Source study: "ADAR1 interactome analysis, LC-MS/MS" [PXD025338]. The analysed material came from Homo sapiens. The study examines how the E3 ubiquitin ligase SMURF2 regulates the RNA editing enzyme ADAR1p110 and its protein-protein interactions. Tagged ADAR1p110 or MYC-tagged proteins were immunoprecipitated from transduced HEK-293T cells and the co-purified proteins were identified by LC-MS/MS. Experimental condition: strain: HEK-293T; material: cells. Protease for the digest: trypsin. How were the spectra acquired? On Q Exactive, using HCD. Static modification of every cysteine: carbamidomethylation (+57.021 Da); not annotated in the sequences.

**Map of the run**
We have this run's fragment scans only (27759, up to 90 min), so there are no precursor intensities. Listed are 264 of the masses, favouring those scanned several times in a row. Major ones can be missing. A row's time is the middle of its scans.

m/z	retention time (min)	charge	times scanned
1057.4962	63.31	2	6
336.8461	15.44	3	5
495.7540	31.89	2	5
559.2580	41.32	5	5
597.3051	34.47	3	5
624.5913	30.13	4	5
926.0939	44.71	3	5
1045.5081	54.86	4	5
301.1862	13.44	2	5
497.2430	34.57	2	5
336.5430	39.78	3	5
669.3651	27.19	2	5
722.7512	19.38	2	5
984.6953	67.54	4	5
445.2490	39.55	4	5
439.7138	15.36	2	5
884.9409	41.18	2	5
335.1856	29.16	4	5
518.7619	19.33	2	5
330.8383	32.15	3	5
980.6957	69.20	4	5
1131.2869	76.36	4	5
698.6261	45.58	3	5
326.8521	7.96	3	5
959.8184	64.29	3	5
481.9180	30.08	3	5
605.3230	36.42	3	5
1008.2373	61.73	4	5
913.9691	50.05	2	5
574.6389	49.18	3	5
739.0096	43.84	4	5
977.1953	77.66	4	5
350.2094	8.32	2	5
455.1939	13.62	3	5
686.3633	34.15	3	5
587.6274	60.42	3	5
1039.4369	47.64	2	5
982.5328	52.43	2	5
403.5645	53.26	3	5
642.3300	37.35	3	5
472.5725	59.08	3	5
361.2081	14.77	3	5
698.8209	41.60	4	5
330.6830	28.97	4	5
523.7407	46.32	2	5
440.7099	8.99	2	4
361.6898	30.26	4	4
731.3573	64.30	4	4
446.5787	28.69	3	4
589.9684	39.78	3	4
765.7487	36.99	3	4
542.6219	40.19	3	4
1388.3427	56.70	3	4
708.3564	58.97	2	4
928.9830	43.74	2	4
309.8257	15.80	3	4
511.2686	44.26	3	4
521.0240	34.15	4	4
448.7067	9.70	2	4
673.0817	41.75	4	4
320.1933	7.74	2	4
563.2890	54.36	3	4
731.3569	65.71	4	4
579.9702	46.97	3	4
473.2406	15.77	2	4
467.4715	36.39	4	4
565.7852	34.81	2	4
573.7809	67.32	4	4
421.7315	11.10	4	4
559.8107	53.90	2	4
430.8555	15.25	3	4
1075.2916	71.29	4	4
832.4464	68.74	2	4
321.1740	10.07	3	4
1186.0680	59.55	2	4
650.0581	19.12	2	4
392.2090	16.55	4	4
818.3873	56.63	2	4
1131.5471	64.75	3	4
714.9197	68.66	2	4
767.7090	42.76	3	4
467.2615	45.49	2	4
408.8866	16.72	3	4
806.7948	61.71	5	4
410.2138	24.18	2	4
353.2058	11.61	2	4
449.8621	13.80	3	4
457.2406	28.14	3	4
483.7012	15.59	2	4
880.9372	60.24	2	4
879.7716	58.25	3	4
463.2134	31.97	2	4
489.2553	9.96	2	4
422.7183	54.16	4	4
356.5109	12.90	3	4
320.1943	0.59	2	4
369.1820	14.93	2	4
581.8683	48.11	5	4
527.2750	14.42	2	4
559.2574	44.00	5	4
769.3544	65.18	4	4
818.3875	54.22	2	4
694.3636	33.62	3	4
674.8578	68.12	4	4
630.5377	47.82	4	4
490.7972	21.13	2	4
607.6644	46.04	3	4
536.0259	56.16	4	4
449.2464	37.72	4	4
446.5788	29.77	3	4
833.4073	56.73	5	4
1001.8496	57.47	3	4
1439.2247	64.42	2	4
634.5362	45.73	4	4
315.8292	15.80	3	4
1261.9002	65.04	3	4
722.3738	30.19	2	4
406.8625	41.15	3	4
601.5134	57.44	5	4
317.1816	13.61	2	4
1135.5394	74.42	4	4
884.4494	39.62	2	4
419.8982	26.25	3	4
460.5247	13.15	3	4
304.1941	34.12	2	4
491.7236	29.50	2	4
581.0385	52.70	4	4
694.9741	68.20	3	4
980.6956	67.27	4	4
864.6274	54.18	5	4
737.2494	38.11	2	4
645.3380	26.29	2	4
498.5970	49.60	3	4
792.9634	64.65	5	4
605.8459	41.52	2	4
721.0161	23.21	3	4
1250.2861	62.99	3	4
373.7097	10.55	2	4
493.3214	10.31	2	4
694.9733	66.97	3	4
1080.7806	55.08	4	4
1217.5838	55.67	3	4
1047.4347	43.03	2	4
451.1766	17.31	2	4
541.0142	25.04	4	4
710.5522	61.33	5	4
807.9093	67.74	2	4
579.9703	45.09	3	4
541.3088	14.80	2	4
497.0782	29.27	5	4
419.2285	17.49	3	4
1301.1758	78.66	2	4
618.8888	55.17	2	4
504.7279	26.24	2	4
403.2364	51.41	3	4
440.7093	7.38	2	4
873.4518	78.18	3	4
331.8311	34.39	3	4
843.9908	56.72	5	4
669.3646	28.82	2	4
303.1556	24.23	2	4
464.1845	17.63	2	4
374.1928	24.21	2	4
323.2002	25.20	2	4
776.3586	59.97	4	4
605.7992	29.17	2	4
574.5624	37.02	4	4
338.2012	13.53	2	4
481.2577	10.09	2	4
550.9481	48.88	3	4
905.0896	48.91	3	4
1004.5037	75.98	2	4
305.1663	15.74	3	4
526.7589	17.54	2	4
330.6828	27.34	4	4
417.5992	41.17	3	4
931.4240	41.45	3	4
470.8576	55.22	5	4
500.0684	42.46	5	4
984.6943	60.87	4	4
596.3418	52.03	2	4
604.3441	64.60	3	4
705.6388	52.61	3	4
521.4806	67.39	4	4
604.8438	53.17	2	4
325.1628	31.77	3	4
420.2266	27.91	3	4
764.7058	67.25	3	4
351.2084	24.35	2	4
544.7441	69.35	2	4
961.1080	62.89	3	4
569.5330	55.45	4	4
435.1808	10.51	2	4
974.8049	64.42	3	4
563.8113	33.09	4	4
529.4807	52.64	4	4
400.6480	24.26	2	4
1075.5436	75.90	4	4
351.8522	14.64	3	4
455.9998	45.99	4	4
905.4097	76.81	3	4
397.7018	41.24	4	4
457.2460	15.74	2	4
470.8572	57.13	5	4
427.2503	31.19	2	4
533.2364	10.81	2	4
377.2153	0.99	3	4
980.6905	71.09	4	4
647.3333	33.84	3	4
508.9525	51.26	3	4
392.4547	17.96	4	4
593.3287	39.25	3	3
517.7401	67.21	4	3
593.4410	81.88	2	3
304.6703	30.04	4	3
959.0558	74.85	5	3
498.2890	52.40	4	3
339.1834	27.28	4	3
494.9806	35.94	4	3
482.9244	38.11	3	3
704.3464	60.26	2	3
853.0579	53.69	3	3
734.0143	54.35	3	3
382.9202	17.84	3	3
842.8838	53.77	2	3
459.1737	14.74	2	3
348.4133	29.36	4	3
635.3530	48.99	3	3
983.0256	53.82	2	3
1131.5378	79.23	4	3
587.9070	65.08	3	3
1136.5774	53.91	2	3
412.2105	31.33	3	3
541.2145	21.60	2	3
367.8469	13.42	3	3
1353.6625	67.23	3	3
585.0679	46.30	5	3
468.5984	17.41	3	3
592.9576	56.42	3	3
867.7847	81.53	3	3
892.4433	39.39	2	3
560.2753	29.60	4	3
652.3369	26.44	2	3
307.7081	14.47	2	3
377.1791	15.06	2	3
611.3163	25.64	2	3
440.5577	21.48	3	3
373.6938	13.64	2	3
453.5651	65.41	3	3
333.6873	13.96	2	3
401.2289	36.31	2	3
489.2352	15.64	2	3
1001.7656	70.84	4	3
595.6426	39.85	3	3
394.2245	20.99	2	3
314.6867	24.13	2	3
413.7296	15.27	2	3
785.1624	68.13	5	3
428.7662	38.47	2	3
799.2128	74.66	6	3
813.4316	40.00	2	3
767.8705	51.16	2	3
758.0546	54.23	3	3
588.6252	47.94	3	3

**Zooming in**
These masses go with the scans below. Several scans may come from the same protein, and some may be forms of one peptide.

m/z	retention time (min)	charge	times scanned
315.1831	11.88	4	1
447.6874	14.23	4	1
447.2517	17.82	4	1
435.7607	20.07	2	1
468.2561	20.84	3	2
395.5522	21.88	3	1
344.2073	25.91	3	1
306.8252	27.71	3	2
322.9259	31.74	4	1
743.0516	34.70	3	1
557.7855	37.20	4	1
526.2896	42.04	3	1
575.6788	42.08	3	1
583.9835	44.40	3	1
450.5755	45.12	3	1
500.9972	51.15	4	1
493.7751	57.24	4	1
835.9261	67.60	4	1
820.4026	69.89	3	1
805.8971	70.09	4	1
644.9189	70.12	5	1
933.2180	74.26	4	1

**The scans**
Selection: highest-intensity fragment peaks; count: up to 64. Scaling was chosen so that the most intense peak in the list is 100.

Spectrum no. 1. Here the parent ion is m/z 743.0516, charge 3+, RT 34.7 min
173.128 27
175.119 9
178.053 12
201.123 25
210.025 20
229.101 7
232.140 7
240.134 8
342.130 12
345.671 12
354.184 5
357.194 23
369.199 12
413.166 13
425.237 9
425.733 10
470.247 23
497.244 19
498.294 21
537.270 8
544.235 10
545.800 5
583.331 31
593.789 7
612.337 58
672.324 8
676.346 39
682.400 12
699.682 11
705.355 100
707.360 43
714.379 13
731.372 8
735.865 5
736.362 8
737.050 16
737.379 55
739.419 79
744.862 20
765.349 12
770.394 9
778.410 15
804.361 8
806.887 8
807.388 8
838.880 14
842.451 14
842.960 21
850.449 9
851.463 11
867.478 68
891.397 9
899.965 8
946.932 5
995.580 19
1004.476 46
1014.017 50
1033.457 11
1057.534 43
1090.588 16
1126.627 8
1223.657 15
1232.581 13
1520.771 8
Potential peptides:
1. ISGGNDKQGFPMKQGVLTHGR (0.99)
Protein: Small ribosomal subunit protein eS6 (RPS6, P62753)
Annotated peaks:
m/z 173.128: a2+
m/z 175.119: y1+
m/z 201.123: b2+
m/z 229.101: int. PM
m/z 232.140: y2+
m/z 240.134: b3-H2O+
m/z 357.194: int. PMK
m/z 369.199: y3+
m/z 425.237: y8-H2O++
m/z 425.733: y8-NH3++
m/z 470.247: y4+
m/z 498.294: y9++
m/z 544.235: b6+
m/z 583.331: y5+
m/z 612.337: y11++
m/z 672.324: b7+
m/z 676.346: y19+++
m/z 682.400: y6+
m/z 705.355: y20+++
m/z 714.379: y13++
m/z 735.865: b14-H2O++
m/z 736.362: b14-NH3++
m/z 737.050: precursor-H2O+++
m/z 737.379: precursor-NH3+++
m/z 739.419: y7+
m/z 744.862: b14++
m/z 778.410: y14++
m/z 842.451: y15++
m/z 842.960: y15++ 13C
m/z 850.449: y8-NH3+
m/z 867.478: y8+
m/z 899.965: y16++
m/z 995.580: y9+
m/z 1004.476: b10+
m/z 1014.017: y19++
m/z 1057.534: y20++
m/z 1126.627: y10+
m/z 1223.657: y11+
m/z 1232.581: b12+

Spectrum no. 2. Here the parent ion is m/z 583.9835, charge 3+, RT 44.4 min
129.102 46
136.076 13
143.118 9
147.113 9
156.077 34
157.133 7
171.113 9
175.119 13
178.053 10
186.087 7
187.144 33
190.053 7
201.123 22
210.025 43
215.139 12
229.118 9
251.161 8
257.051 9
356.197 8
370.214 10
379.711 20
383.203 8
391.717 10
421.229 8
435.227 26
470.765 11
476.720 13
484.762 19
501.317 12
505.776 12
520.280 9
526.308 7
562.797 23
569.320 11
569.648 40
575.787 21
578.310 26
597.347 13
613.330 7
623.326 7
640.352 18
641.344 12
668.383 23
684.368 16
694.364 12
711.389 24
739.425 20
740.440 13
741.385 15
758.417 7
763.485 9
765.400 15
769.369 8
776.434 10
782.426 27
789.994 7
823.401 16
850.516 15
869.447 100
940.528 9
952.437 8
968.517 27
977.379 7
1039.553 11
Potential peptides: unidentified

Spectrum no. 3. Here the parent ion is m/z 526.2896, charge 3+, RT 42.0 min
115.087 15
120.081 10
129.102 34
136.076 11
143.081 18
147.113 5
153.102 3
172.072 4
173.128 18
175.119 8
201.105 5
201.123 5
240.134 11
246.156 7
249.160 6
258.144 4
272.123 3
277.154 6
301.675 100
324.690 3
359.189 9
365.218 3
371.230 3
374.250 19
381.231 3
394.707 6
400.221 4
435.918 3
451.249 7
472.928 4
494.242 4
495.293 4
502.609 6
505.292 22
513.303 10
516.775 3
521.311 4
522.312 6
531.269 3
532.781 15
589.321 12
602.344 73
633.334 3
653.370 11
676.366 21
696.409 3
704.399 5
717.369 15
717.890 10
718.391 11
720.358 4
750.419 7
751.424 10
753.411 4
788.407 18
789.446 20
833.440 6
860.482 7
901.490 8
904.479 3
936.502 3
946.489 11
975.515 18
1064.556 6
Potential peptides:
1. AAEKLYLADPMKAR (0.99)
Protein: Signal recognition particle 9 kDa protein (SRP9, P49458)
Annotated peaks:
m/z 115.087: a2+
m/z 136.076: imm(Y)
m/z 143.081: b2+
m/z 175.119: y1+
m/z 240.134: int. EK-H2O
m/z 246.156: y2+
m/z 249.160: int. LY-CO
m/z 258.144: int. EK
m/z 272.123: b3+
m/z 277.154: int. LY
m/z 301.675: y5++
m/z 359.189: y6++
m/z 371.230: int. EKL
m/z 374.250: y3+
m/z 394.707: y7++
m/z 400.221: b4+
m/z 435.918: y11+++
m/z 451.249: y8++
m/z 495.293: b5-H2O+
m/z 502.609: y13+++
m/z 505.292: y4+
m/z 513.303: b5+
m/z 532.781: y9++
m/z 589.321: y10++
m/z 602.344: y5+
m/z 653.370: y11++
m/z 676.366: b6+
m/z 717.369: y6+
m/z 717.890: y12++
m/z 718.391: y12++ 13C
m/z 753.411: y13++
m/z 788.407: y7+
m/z 789.446: b7+
m/z 860.482: b8+
m/z 901.490: y8+
m/z 975.515: b9+
m/z 1064.556: y9+

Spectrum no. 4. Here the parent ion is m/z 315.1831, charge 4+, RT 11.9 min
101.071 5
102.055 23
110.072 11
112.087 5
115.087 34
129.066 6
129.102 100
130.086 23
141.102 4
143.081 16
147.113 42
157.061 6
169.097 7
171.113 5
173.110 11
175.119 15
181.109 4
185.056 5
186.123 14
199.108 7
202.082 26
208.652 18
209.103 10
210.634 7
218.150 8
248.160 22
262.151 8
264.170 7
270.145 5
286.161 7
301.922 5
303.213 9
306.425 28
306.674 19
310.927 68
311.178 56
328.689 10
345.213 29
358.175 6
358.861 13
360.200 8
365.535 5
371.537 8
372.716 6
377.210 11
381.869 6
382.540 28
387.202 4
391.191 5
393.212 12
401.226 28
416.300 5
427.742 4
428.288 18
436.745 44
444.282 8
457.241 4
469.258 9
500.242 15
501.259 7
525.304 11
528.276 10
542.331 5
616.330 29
Potential peptides:
1. KKPTEEEIRK (0.95)
Protein: tRNA endonuclease ANKZF1 (ANKZF1, Q9H8Y5)
Annotated peaks:
m/z 102.055: imm(E)
m/z 112.087: imm(R-NH3)
m/z 129.102: b2++
m/z 130.086: y1-NH3+
m/z 147.113: y1+
m/z 208.652: y3++
m/z 264.170: y4-H2O++
m/z 303.213: y2+
m/z 310.927: precursor-NH3++++
m/z 311.178: precursor-NH3++++ 13C
m/z 328.689: y5-H2O++
m/z 377.210: y9+++
m/z 393.212: y6-H2O++
m/z 416.300: y3+
m/z 469.258: b8-H2O++
m/z 501.259: y8++
m/z 528.276: int. EEIR

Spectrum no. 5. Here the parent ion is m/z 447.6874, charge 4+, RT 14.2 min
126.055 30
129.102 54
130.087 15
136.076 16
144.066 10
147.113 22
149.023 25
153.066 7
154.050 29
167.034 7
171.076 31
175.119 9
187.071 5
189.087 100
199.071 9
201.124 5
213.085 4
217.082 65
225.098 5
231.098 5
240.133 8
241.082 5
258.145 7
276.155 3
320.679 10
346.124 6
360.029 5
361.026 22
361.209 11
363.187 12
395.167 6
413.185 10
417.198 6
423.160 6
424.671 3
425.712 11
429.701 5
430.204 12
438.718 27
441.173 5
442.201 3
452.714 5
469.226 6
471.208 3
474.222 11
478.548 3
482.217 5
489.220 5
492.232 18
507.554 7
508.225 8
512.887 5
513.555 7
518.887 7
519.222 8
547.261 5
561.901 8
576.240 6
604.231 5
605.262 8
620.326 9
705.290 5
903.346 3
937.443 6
Potential peptides: unknown

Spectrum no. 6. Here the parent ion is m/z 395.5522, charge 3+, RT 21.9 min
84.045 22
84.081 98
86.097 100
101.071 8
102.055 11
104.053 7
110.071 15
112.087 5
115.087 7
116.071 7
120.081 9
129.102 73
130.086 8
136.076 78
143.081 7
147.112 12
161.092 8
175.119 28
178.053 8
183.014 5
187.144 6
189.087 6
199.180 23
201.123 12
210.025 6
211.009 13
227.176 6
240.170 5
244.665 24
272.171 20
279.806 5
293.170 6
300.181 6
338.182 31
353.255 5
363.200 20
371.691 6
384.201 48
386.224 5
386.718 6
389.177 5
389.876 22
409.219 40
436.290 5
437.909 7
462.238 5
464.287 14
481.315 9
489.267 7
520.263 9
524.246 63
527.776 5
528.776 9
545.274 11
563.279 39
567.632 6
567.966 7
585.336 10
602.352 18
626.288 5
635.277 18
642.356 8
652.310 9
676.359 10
Potential peptides:
1. KKIYQDAYR (0.99)
Protein: Transcription factor A, mitochondrial (TFAM, Q00059)
Annotated peaks:
m/z 84.045: imm(Q-NH3)
m/z 84.081: imm(K-NH3)
m/z 86.097: imm(L/I)
m/z 101.071: imm(Q)
m/z 112.087: imm(R-NH3)
m/z 129.102: b2++
m/z 136.076: imm(Y)
m/z 175.119: y1+
m/z 240.170: b2-NH3+
m/z 338.182: y2+
m/z 353.255: b3-NH3+
m/z 389.876: precursor-NH3+++
m/z 409.219: y3+
m/z 520.263: y8-NH3++
m/z 524.246: y4+
m/z 528.776: y8++
m/z 635.277: y5-NH3+
m/z 652.310: y5+

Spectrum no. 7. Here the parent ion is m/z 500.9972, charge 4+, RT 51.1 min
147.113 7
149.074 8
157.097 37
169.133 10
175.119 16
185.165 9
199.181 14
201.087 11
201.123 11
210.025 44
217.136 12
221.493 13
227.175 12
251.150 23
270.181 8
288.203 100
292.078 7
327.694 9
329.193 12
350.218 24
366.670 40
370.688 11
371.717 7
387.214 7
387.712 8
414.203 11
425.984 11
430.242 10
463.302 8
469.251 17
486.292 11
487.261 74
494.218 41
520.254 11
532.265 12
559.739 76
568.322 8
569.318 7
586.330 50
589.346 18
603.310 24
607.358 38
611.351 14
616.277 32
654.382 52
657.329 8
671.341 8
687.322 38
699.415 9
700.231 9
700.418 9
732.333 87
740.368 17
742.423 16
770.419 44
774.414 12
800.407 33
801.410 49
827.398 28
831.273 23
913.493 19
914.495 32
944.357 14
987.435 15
Potential peptides:
1. IHVLSGYLMCSHAEDLR (0.99)
Protein: WD repeat-containing protein 26 (WDR26, Q9H7D7)
Annotated peaks:
m/z 175.119: y1+
m/z 251.150: b2+
m/z 288.203: y2+
m/z 350.218: b3+
m/z 370.688: y6++
m/z 414.203: y7++
m/z 463.302: b4+
m/z 494.218: y8++
m/z 559.739: y9++
m/z 589.346: b6-H2O+
m/z 603.310: y5+
m/z 607.358: b6+
m/z 616.277: y10++
m/z 740.368: y6+
m/z 742.423: a7+
m/z 770.419: b7+
m/z 827.398: y7+
m/z 987.435: y8+

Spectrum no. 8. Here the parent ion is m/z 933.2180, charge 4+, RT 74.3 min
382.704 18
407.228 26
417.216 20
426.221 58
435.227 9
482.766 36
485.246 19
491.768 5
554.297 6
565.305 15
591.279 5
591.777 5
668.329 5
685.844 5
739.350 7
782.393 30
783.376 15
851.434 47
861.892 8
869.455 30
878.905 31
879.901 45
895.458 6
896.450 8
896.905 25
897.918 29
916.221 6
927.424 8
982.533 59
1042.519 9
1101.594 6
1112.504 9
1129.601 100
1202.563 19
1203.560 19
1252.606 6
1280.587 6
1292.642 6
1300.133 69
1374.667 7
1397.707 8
Potential peptides: unknown

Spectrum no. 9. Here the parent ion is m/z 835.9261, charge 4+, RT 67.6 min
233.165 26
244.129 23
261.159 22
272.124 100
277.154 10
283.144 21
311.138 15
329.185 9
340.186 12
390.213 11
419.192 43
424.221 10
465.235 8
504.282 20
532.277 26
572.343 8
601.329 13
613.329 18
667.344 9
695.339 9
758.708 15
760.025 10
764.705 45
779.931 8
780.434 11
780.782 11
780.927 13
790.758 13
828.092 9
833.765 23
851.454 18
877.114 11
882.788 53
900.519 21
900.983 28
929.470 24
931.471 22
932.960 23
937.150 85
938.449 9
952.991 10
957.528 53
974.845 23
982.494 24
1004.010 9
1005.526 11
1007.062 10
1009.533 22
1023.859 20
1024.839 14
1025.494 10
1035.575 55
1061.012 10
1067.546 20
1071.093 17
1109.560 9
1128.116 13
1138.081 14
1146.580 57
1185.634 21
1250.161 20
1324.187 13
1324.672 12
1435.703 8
Potential peptides:
1. DGVFLYFEDNAGVIVNNKGEMKGSAITGPVAK (0.99)
Protein: Large ribosomal subunit protein uL14 (RPL23, P62829)
Annotated peaks:
m/z 233.165: int. FL-CO
m/z 244.129: a3+
m/z 261.159: int. FL
m/z 272.124: b3+
m/z 277.154: int. LY
m/z 283.144: int. YF-CO
m/z 311.138: int. YF
m/z 329.185: int. GSAI
m/z 419.192: b4+
m/z 424.221: int. FLY
m/z 504.282: a5+
m/z 532.277: b5+
m/z 572.343: y6+
m/z 667.344: a6+
m/z 695.339: b6+
m/z 790.758: y24+++
m/z 833.765: y25+++
m/z 851.454: y17++
m/z 882.788: y26+++
m/z 900.519: y10+
m/z 900.983: y18++
m/z 937.150: y27+++
m/z 957.528: y19++
m/z 974.845: y28+++
m/z 1007.062: y20++
m/z 1023.859: y29+++
m/z 1035.575: y21++
m/z 1071.093: y22++
m/z 1128.116: y23++
m/z 1185.634: y24++
m/z 1250.161: y25++
m/z 1435.703: b27++

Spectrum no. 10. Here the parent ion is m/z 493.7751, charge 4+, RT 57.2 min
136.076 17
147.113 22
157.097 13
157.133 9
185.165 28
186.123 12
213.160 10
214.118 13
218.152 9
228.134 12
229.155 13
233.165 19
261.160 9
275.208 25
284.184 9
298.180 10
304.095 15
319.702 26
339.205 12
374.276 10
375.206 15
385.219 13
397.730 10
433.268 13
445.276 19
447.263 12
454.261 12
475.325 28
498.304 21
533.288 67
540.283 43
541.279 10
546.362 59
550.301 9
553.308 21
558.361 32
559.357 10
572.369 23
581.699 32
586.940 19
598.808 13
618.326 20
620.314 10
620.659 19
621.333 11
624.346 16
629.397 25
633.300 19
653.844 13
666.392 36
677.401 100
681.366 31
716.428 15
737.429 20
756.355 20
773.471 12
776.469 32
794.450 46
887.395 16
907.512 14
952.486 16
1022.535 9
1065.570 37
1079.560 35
Potential peptides:
1. LN[Deamidated]RLPAAGVGDMVMATVKK (0.90)
Protein: Large ribosomal subunit protein uL14 (RPL23, P62829)
Annotated peaks:
m/z 147.113: y1+
m/z 157.097: int. GV
m/z 214.118: int. GVG
m/z 228.134: int. AGV
m/z 275.208: y2+
m/z 298.180: b5++
m/z 304.095: int. GDM
m/z 339.205: y6++
m/z 374.276: y3+
m/z 385.219: b3+
m/z 397.730: b8++
m/z 447.263: b9++
m/z 454.261: y8++
m/z 475.325: y4+
m/z 498.304: b4+
m/z 533.288: b11++
m/z 540.283: y10++
m/z 546.362: y5+
m/z 598.808: b12++
m/z 618.326: y12++
m/z 653.844: y13++
m/z 666.392: b6+
m/z 677.401: y6+
m/z 737.429: b7+
m/z 776.469: y7+
m/z 794.450: b8+
m/z 907.512: y8+
m/z 1022.535: y9+
m/z 1065.570: b11+
m/z 1079.560: y10+

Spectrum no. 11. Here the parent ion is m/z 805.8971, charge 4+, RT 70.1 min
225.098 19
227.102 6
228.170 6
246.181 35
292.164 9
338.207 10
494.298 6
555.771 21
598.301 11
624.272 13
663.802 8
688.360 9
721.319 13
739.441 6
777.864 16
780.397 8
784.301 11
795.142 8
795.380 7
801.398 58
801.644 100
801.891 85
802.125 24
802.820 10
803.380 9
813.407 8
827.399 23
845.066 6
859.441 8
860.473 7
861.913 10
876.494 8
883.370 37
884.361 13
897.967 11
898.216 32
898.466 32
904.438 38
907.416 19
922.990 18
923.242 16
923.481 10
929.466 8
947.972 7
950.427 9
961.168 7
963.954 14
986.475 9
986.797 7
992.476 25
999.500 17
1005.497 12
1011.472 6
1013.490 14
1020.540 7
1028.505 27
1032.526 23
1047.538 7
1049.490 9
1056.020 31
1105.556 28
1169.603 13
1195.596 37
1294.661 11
Potential peptides:
1. HSDGNLCVKVTDDLVCLVYKTDQAQDVK (0.99)
Protein: Signal recognition particle 9 kDa protein (SRP9, P49458)
Annotated peaks:
m/z 225.098: b2+
m/z 228.170: y2-H2O+
m/z 246.181: y2+
m/z 292.164: int. YK
m/z 555.771: b10++
m/z 598.301: y10++
m/z 624.272: b6+
m/z 663.802: b12++
m/z 688.360: y6+
m/z 721.319: b13++
m/z 777.864: b14++
m/z 784.301: b7+
m/z 801.398: precursor-H2O++++
m/z 801.644: precursor-NH3++++
m/z 801.891: precursor-NH3++++ 13C
m/z 803.380: y7+
m/z 827.399: b15++
m/z 845.066: b22+++
m/z 883.370: b8+
m/z 904.438: y8+
m/z 907.416: b16++
m/z 947.972: y16++
m/z 963.954: b17++
m/z 992.476: b26+++
m/z 999.500: y26+++
m/z 1005.497: y17++
m/z 1011.472: b9+
m/z 1013.490: b18++
m/z 1028.505: y27+++
m/z 1032.526: y9+
m/z 1056.020: y18++
m/z 1105.556: y19++
m/z 1169.603: y20++
m/z 1195.596: y10+
m/z 1294.661: y11+

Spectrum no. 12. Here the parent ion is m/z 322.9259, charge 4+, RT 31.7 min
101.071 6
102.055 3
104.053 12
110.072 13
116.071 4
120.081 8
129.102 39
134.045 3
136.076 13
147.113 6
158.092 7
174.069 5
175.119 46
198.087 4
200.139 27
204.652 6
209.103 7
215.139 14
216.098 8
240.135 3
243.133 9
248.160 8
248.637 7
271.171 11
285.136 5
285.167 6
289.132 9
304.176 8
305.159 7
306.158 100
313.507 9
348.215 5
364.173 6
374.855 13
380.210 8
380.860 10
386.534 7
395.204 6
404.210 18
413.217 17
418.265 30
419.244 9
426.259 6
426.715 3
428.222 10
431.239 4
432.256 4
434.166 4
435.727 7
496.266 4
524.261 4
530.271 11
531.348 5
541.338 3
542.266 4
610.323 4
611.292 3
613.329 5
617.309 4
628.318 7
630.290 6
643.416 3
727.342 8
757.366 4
Potential peptides:
1. IEKFHSQLMR (0.90)
Protein: Signal recognition particle 9 kDa protein (SRP9, P49458)
Annotated peaks:
m/z 101.071: imm(Q)
m/z 102.055: imm(E)
m/z 104.053: imm(M)
m/z 110.072: imm(H)
m/z 120.081: imm(F)
m/z 158.092: y1-NH3+
m/z 175.119: y1+
m/z 215.139: a2+
m/z 243.133: b2+
m/z 289.132: y2-NH3+
m/z 306.158: y2+
m/z 419.244: y3+
m/z 435.727: b7++
m/z 530.271: y4-NH3+
m/z 617.309: y5-NH3+

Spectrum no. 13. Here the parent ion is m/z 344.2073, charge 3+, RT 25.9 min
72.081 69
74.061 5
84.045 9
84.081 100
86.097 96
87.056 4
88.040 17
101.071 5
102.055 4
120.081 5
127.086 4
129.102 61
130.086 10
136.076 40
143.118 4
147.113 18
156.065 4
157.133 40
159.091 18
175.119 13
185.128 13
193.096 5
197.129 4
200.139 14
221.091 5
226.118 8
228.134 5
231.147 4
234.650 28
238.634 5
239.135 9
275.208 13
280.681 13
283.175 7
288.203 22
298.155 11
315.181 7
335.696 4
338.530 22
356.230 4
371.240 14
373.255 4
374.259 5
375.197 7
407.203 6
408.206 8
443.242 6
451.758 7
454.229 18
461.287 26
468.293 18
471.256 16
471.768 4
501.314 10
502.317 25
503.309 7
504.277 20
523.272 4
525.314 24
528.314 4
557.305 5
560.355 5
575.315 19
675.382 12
Potential peptides:
1. KNIDVWKK (0.99)
Protein: RNA cytosine C(5)-methyltransferase NSUN2 (NSUN2, Q08J23)
Annotated peaks:
m/z 72.081: imm(V)
m/z 74.061: y1++
m/z 84.081: imm(K-NH3)
m/z 86.097: imm(L/I)
m/z 87.056: imm(N)
m/z 88.040: imm(D)
m/z 129.102: y1-H2O+
m/z 130.086: y1-NH3+
m/z 147.113: y1+
m/z 159.091: imm(W)
m/z 226.118: b2-NH3+
m/z 231.147: y3++
m/z 275.208: y2+
m/z 280.681: y4++
m/z 338.530: precursor-NH3+++
m/z 356.230: b3+
m/z 443.242: y7-NH3++
m/z 451.758: y7++
m/z 454.229: b4-NH3+
m/z 461.287: y3+
m/z 471.256: b4+
m/z 560.355: y4+
m/z 675.382: y5+

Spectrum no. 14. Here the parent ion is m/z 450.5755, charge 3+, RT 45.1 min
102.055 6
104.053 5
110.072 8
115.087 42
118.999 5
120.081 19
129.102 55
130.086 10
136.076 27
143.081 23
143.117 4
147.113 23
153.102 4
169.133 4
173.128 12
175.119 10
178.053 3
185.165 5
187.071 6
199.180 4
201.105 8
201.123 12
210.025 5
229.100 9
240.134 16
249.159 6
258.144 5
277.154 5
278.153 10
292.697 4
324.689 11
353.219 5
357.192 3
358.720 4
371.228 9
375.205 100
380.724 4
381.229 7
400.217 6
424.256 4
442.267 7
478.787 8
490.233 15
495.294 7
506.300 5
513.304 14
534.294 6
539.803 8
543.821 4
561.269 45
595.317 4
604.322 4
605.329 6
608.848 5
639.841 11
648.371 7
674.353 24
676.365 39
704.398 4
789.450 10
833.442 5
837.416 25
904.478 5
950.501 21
Relative to scan 3, the neutral mass is about 227.14 Da lighter. Shared peaks include that scan's b2+, b4+, b5+, b6+ and b7+. Moved by the same mass: scan 3's y3+ to 147.113 (y1+ here), y4+ to 278.153 (y2+ here), y5+ to 375.205 (y3+ here), y6+ to 490.233 (y4+ here), y7+ to 561.269 (y5+ here).
Potential peptides:
1. AAEKLYLADPMK (0.99)
Protein: Signal recognition particle 9 kDa protein (SRP9, P49458)
Annotated peaks:
m/z 102.055: imm(E)
m/z 104.053: imm(M)
m/z 115.087: a2+
m/z 129.102: y1-H2O+
m/z 130.086: y1-NH3+
m/z 136.076: imm(Y)
m/z 143.081: b2+
m/z 147.113: y1+
m/z 187.071: int. AD
m/z 201.105: int. PM-CO
m/z 229.100: int. PM
m/z 240.134: int. EK-H2O
m/z 249.159: int. LY-CO
m/z 258.144: int. EK
m/z 277.154: int. LY
m/z 278.153: y2+
m/z 353.219: int. EKL-H2O
m/z 357.192: y3-H2O+
m/z 371.228: int. EKL
m/z 375.205: y3+
m/z 400.217: b4+
m/z 442.267: int. AEKL
m/z 490.233: y4+
m/z 495.294: b5-H2O+
m/z 513.304: b5+
m/z 534.294: int. EKLY
m/z 539.803: y9++
m/z 561.269: y5+
m/z 595.317: y10-H2O++
m/z 604.322: y10++
m/z 639.841: y11++
m/z 648.371: a6+
m/z 674.353: y6+
m/z 676.365: b6+
m/z 789.450: b7+
m/z 837.416: y7+
m/z 950.501: y8+

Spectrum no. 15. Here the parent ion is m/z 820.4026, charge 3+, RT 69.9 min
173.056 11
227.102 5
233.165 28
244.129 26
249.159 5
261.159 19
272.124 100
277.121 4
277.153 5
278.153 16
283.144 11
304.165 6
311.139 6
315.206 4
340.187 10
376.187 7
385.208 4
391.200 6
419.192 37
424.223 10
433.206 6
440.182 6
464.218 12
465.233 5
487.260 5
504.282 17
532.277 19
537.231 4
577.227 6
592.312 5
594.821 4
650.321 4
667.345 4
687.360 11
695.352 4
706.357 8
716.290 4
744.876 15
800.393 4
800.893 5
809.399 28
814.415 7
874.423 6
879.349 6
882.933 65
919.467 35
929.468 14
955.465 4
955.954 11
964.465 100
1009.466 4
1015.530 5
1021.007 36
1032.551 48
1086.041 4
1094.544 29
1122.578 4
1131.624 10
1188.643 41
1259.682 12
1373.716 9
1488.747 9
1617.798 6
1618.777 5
Relative to scan 9, this peptide measures about 881.49 Da lighter. The peaks in common include that scan's b3+, b4+ and b5+. Shifted by that mass, divided by the ion's charge: that scan's y21++ to 594.821 (y11++ here), y23++ to 687.360 (y13++ here), y24++ to 744.876 (y14++ here), y25++ to 809.399 (y15++ here).
Potential peptides:
1. DGVFLYFEDNAGVIVNNKGEMK (0.99)
Protein: Large ribosomal subunit protein uL14 (RPL23, P62829)
Annotated peaks:
m/z 173.056: b2+
m/z 233.165: int. FL-CO
m/z 244.129: a3+
m/z 249.159: int. LY-CO
m/z 261.159: int. FL
m/z 272.124: b3+
m/z 277.121: int. FE
m/z 277.153: int. LY
m/z 278.153: y2+
m/z 283.144: int. YF-CO
m/z 304.165: int. GVF
m/z 311.139: int. YF
m/z 391.200: a4+
m/z 419.192: b4+
m/z 424.223: int. FLY
m/z 440.182: int. YFE
m/z 464.218: y4+
m/z 504.282: a5+
m/z 532.277: b5+
m/z 592.312: y5+
m/z 594.821: y11++
m/z 687.360: y13++
m/z 706.357: y6+
m/z 744.876: y14++
m/z 800.393: y15-H2O++
m/z 800.893: y15-NH3++
m/z 809.399: y15++
m/z 874.423: y16-NH3++
m/z 882.933: y16++
m/z 919.467: y8+
m/z 955.465: y17-H2O++
m/z 955.954: y17-NH3++
m/z 964.465: y17++
m/z 1015.530: y9-NH3+
m/z 1021.007: y18++
m/z 1032.551: y9+
m/z 1094.544: y19++
m/z 1131.624: y10+
m/z 1188.643: y11+
m/z 1259.682: y12+
m/z 1373.716: y13+
m/z 1488.747: y14+
m/z 1617.798: y15+

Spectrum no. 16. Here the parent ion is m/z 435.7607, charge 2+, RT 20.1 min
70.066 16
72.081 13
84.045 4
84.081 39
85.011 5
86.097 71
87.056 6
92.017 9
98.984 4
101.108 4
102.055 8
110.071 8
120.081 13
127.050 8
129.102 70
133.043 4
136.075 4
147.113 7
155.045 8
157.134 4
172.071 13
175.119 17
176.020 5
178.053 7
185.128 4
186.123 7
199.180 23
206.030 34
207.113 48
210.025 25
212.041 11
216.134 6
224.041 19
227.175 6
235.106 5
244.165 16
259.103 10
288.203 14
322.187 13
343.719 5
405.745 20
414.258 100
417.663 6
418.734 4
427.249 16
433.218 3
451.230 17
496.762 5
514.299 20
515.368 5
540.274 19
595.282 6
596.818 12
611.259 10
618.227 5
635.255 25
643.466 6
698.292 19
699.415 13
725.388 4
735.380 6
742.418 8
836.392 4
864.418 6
Potential peptides:
1. KGK[Carbamyl]PELR (0.75)
2. something unlisted (0.25)
Protein: Large ribosomal subunit protein uL14 (RPL23, P62829), if the peptide is right
Annotated peaks:
m/z 70.066: imm(P)
m/z 84.045: imm(E-H2O)
m/z 84.081: imm(K-NH3)
m/z 86.097: imm(L/I)
m/z 101.108: a1+
m/z 102.055: imm(E)
m/z 175.119: y1+
m/z 186.123: b2+
m/z 288.203: y2+
m/z 427.249: precursor-NH3++
m/z 514.299: y4+
m/z 725.388: y6-NH3+
m/z 742.418: y6+

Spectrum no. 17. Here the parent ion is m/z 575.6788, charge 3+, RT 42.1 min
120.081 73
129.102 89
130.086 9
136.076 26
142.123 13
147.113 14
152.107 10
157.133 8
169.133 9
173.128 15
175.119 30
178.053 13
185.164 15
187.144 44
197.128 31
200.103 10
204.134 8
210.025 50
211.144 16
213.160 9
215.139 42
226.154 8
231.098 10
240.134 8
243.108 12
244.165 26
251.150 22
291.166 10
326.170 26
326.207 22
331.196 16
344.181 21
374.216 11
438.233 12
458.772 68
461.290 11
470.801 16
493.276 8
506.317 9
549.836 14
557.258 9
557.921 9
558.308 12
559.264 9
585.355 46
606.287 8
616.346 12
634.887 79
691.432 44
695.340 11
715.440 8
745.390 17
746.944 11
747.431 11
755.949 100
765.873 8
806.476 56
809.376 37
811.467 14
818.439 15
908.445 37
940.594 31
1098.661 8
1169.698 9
Potential peptides:
1. LTEIVASAPKGELLKR (0.99)
Protein: Ribosome quality control complex subunit NEMF (NEMF, O60524)
Annotated peaks:
m/z 175.119: y1+
m/z 185.164: int. IV-CO
m/z 187.144: a2+
m/z 197.128: b2-H2O+
m/z 213.160: int. IV
m/z 215.139: b2+
m/z 226.154: int. PK
m/z 231.098: int. TE
m/z 326.170: b3-H2O+
m/z 344.181: b3+
m/z 461.290: y13+++
m/z 470.801: y8++
m/z 506.317: y9++
m/z 549.836: y10++
m/z 585.355: y11++
m/z 634.887: y12++
m/z 691.432: y13++
m/z 715.440: y6+
m/z 746.944: y14-H2O++
m/z 747.431: y14-NH3++
m/z 755.949: y14++
m/z 806.476: y15++
m/z 940.594: y8+
m/z 1098.661: y10+
m/z 1169.698: y11+

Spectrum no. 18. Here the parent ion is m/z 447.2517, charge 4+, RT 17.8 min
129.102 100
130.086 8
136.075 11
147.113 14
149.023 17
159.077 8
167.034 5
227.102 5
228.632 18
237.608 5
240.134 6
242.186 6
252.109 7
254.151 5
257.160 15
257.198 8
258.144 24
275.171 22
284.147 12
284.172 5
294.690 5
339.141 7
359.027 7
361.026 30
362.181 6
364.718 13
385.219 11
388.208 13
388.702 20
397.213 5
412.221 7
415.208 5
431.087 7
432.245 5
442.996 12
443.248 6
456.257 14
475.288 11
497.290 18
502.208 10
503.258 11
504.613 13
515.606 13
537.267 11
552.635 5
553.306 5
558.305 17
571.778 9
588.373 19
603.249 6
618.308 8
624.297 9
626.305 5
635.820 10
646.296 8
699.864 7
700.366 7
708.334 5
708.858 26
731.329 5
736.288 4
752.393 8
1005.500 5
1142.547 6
Potential peptides:
1. IKKPEGKPDQKFDQK (0.99)
Protein: Matrin-3 (MATR3, P43243)
Annotated peaks:
m/z 129.102: y1-H2O+
m/z 130.086: y1-NH3+
m/z 147.113: y1+
m/z 242.186: b2+
m/z 257.160: y2-H2O+
m/z 258.144: y2-NH3+
m/z 275.171: y2+
m/z 388.208: y6-H2O++
m/z 388.702: y6-NH3++
m/z 397.213: y6++
m/z 412.221: int. KPEG
m/z 442.996: precursor-NH3++++
m/z 443.248: precursor-NH3++++ 13C
m/z 497.290: b9++
m/z 503.258: y8++
m/z 504.613: b13+++
m/z 515.606: y13+++
m/z 537.267: y4+
m/z 558.305: y14+++
m/z 624.297: int. PEGKPD
m/z 708.858: y12++
m/z 1005.500: y8+

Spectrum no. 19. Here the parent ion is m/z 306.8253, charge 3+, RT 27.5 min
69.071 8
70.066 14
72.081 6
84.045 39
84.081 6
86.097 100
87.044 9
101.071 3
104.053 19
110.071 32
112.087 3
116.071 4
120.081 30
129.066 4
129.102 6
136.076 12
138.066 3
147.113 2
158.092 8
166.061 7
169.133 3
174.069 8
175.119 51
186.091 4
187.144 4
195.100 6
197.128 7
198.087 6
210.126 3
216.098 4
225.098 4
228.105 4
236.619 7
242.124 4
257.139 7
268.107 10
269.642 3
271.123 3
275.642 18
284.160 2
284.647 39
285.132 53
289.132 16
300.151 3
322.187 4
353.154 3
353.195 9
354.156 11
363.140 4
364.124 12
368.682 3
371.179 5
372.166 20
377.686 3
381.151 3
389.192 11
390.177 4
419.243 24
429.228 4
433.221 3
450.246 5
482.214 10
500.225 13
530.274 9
Potential peptides:
1. FHSQLMR (0.90)
Protein: Signal recognition particle 9 kDa protein (SRP9, P49458)
Annotated peaks:
m/z 84.045: imm(Q-NH3)
m/z 86.097: imm(L/I)
m/z 101.071: imm(Q)
m/z 104.053: imm(M)
m/z 110.071: imm(H)
m/z 112.087: imm(R-NH3)
m/z 120.081: imm(F)
m/z 158.092: y1-NH3+
m/z 175.119: y1+
m/z 198.087: int. SQ-H2O
m/z 210.126: y3++
m/z 216.098: int. SQ
m/z 225.098: int. HS
m/z 257.139: a2+
m/z 285.132: b2+
m/z 289.132: y2-NH3+
m/z 353.154: int. HSQ
m/z 354.156: b3-H2O+
m/z 372.166: b3+
m/z 377.686: y6-NH3++
m/z 419.243: y3+
m/z 482.214: b4-H2O+
m/z 500.225: b4+
m/z 530.274: y4-NH3+

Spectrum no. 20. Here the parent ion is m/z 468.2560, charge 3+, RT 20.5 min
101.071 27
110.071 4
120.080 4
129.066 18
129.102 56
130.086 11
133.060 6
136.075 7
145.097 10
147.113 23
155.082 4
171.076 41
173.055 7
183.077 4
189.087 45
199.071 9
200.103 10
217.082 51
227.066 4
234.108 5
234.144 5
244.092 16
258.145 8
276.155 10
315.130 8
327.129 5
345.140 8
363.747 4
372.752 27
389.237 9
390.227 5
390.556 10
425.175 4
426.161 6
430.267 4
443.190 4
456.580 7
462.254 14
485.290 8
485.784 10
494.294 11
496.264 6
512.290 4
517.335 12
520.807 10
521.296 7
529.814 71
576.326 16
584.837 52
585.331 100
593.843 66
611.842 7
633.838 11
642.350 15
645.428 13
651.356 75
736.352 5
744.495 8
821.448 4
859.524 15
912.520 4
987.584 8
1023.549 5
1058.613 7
Potential peptides:
1. TDQAQDVKKIEK (0.99)
Protein: Signal recognition particle 9 kDa protein (SRP9, P49458)
Annotated peaks:
m/z 101.071: imm(Q)
m/z 129.102: y1-H2O+
m/z 130.086: y1-NH3+
m/z 147.113: y1+
m/z 189.087: a2+
m/z 199.071: b2-H2O+
m/z 200.103: int. QA
m/z 217.082: b2+
m/z 244.092: int. DQ
m/z 258.145: y2-H2O+
m/z 276.155: y2+
m/z 315.130: int. DQA
m/z 327.129: b3-H2O+
m/z 345.140: b3+
m/z 363.747: y6-H2O++
m/z 372.752: y6++
m/z 389.237: y3+
m/z 430.267: y7++
m/z 443.190: int. DQAQ
m/z 462.254: precursor-H2O+++
m/z 485.290: y8-H2O++
m/z 485.784: y8-NH3++
m/z 494.294: y8++
m/z 517.335: y4+
m/z 520.807: y9-H2O++
m/z 521.296: y9-NH3++
m/z 529.814: y9++
m/z 584.837: y10-H2O++
m/z 585.331: y10-NH3++
m/z 593.843: y10++
m/z 642.350: y11-H2O++
m/z 645.428: y5+
m/z 651.356: y11++
m/z 744.495: y6+
m/z 859.524: y7+
m/z 987.584: y8+
m/z 1058.613: y9+

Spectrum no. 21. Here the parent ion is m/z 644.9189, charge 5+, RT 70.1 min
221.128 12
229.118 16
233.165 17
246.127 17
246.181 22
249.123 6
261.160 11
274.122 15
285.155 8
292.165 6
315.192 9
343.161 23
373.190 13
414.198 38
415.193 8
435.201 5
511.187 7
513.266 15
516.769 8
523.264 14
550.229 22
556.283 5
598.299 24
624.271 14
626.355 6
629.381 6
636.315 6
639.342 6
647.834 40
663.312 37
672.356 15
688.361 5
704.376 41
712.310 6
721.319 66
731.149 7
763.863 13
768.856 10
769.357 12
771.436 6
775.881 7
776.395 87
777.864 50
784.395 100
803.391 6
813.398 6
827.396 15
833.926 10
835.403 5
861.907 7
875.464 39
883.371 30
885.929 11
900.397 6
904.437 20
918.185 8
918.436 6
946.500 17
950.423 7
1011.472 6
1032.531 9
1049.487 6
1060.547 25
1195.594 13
The same neutral mass as scan 11, in a different charge state and at about the same time. Recurring here: scan 11's b15++, y2+, y6+, y7+, y8+, y9+, y10+ and y10++.
Potential peptides:
1. HSDGNLCVKVTDDLVCLVYKTDQAQDVK (0.99)
Protein: Signal recognition particle 9 kDa protein (SRP9, P49458)
Annotated peaks:
m/z 246.127: int. LC-CO
m/z 246.181: y2+
m/z 274.122: int. LC
m/z 285.155: int. GNL
m/z 292.165: int. YK
m/z 373.190: int. LCV
m/z 511.187: b5+
m/z 516.769: y9++
m/z 523.264: y13+++
m/z 556.283: y14+++
m/z 598.299: y10++
m/z 624.271: b6+
m/z 647.834: y11++
m/z 688.361: y6+
m/z 704.376: y12++
m/z 712.310: b13-H2O++
m/z 721.319: b13++
m/z 768.856: b14-H2O++
m/z 769.357: b14-NH3++
m/z 775.881: y13-NH3++
m/z 777.864: b14++
m/z 784.395: y13++
m/z 803.391: y7+
m/z 827.396: b15++
m/z 833.926: y14++
m/z 883.371: b8+
m/z 904.437: y8+
m/z 1011.472: b9+
m/z 1032.531: y9+
m/z 1195.594: y10+
Probable co-eluting peptide: DINAVLIDMER, charge 2, m/z 644.83; its peaks: b2+ 229.118, b3+ 343.161, b4+ 414.198, y3+ 435.201, b5+ 513.266, y4+ 550.229, y5+ 663.312, y6+ 776.395, y7+ 875.464, y8+ 946.500, y9+ 1060.547

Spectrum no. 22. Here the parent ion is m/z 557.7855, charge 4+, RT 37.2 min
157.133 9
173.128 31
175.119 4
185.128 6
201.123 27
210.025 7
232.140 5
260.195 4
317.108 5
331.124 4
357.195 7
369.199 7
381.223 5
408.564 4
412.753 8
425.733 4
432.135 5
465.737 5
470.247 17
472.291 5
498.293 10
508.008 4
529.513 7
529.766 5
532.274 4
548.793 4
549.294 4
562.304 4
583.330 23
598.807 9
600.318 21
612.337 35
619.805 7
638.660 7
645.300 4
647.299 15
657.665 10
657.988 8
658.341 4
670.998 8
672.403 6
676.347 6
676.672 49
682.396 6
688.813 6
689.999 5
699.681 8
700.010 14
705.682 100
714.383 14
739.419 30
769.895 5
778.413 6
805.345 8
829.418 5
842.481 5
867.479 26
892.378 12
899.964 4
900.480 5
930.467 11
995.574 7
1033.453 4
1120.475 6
Relative to scan 1, the neutral mass is about 0.98 Da heavier. Shared peaks include that scan's y7+, y8+, y9+, y9++, y11++, y13++, y14++ and y16++. Moved by the same mass, divided by the ion's charge: that scan's y19+++ to 676.672, y20+++ to 705.682.
Potential peptides:
1. ISGGN[Deamidated]DKQGFPMKQGVLTHGR (0.90)
Protein: Small ribosomal subunit protein eS6 (RPS6, P62753)
Annotated peaks:
m/z 173.128: a2+
m/z 175.119: y1+
m/z 201.123: b2+
m/z 232.140: y2+
m/z 317.108: int. SGGN[Deamidated]
m/z 357.195: int. PMK
m/z 369.199: y3+
m/z 408.564: y11+++
m/z 425.733: y8-NH3++
m/z 470.247: y4+
m/z 498.293: y9++
m/z 529.513: y20++++
m/z 529.766: y20++++ 13C
m/z 583.330: y5+
m/z 600.318: y16+++
m/z 612.337: y11++
m/z 638.660: y17+++
m/z 657.665: y18+++
m/z 676.672: y19+++
m/z 682.396: y6+
m/z 705.682: y20+++
m/z 714.383: y13++
m/z 739.419: y7+
m/z 769.895: y14-NH3++
m/z 778.413: y14++
m/z 867.479: y8+
m/z 899.964: y16++
m/z 930.467: b18++
m/z 995.574: y9+

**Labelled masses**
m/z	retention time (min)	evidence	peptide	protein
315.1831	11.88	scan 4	KKPTEEEIRK	ANKZF1
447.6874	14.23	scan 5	unassigned	-
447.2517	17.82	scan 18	IKKPEGKPDQKFDQK	MATR3
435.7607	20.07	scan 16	KGK[Carbamyl]PELR (uncertain)	RPL23, if the peptide is right
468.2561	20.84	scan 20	TDQAQDVKKIEK	SRP9
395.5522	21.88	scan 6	KKIYQDAYR	TFAM
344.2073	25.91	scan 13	KNIDVWKK	NSUN2
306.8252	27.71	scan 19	FHSQLMR	SRP9
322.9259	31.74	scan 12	IEKFHSQLMR	SRP9
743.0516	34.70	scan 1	ISGGNDKQGFPMKQGVLTHGR	RPS6
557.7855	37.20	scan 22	ISGGN[Deamidated]DKQGFPMKQGVLTHGR	RPS6
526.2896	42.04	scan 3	AAEKLYLADPMKAR	SRP9
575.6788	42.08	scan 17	LTEIVASAPKGELLKR	NEMF
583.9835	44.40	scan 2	unassigned	-
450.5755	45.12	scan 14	AAEKLYLADPMK	SRP9
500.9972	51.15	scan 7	IHVLSGYLMCSHAEDLR	WDR26
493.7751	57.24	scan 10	LN[Deamidated]RLPAAGVGDMVMATVKK	RPL23
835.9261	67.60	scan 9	DGVFLYFEDNAGVIVNNKGEMKGSAITGPVAK	RPL23
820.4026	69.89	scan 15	DGVFLYFEDNAGVIVNNKGEMK	RPL23
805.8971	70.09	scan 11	HSDGNLCVKVTDDLVCLVYKTDQAQDVK	SRP9
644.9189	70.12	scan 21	HSDGNLCVKVTDDLVCLVYKTDQAQDVK	SRP9
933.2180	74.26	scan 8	unassigned	-

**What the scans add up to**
- Scans 3, 11, 12, 14, 19, 20 and 21: 6 peptides of Signal recognition particle 9 kDa protein (SRP9, P49458). These scans cover residues 13-26 and 33-71 of its 86 residues.
- Scans 9, 10 and 15: 3 peptides of Large ribosomal subunit protein uL14 (RPL23, P62829). These scans cover residues 49-67 and 92-123 of its 140 residues. Scan 16 may belong here too.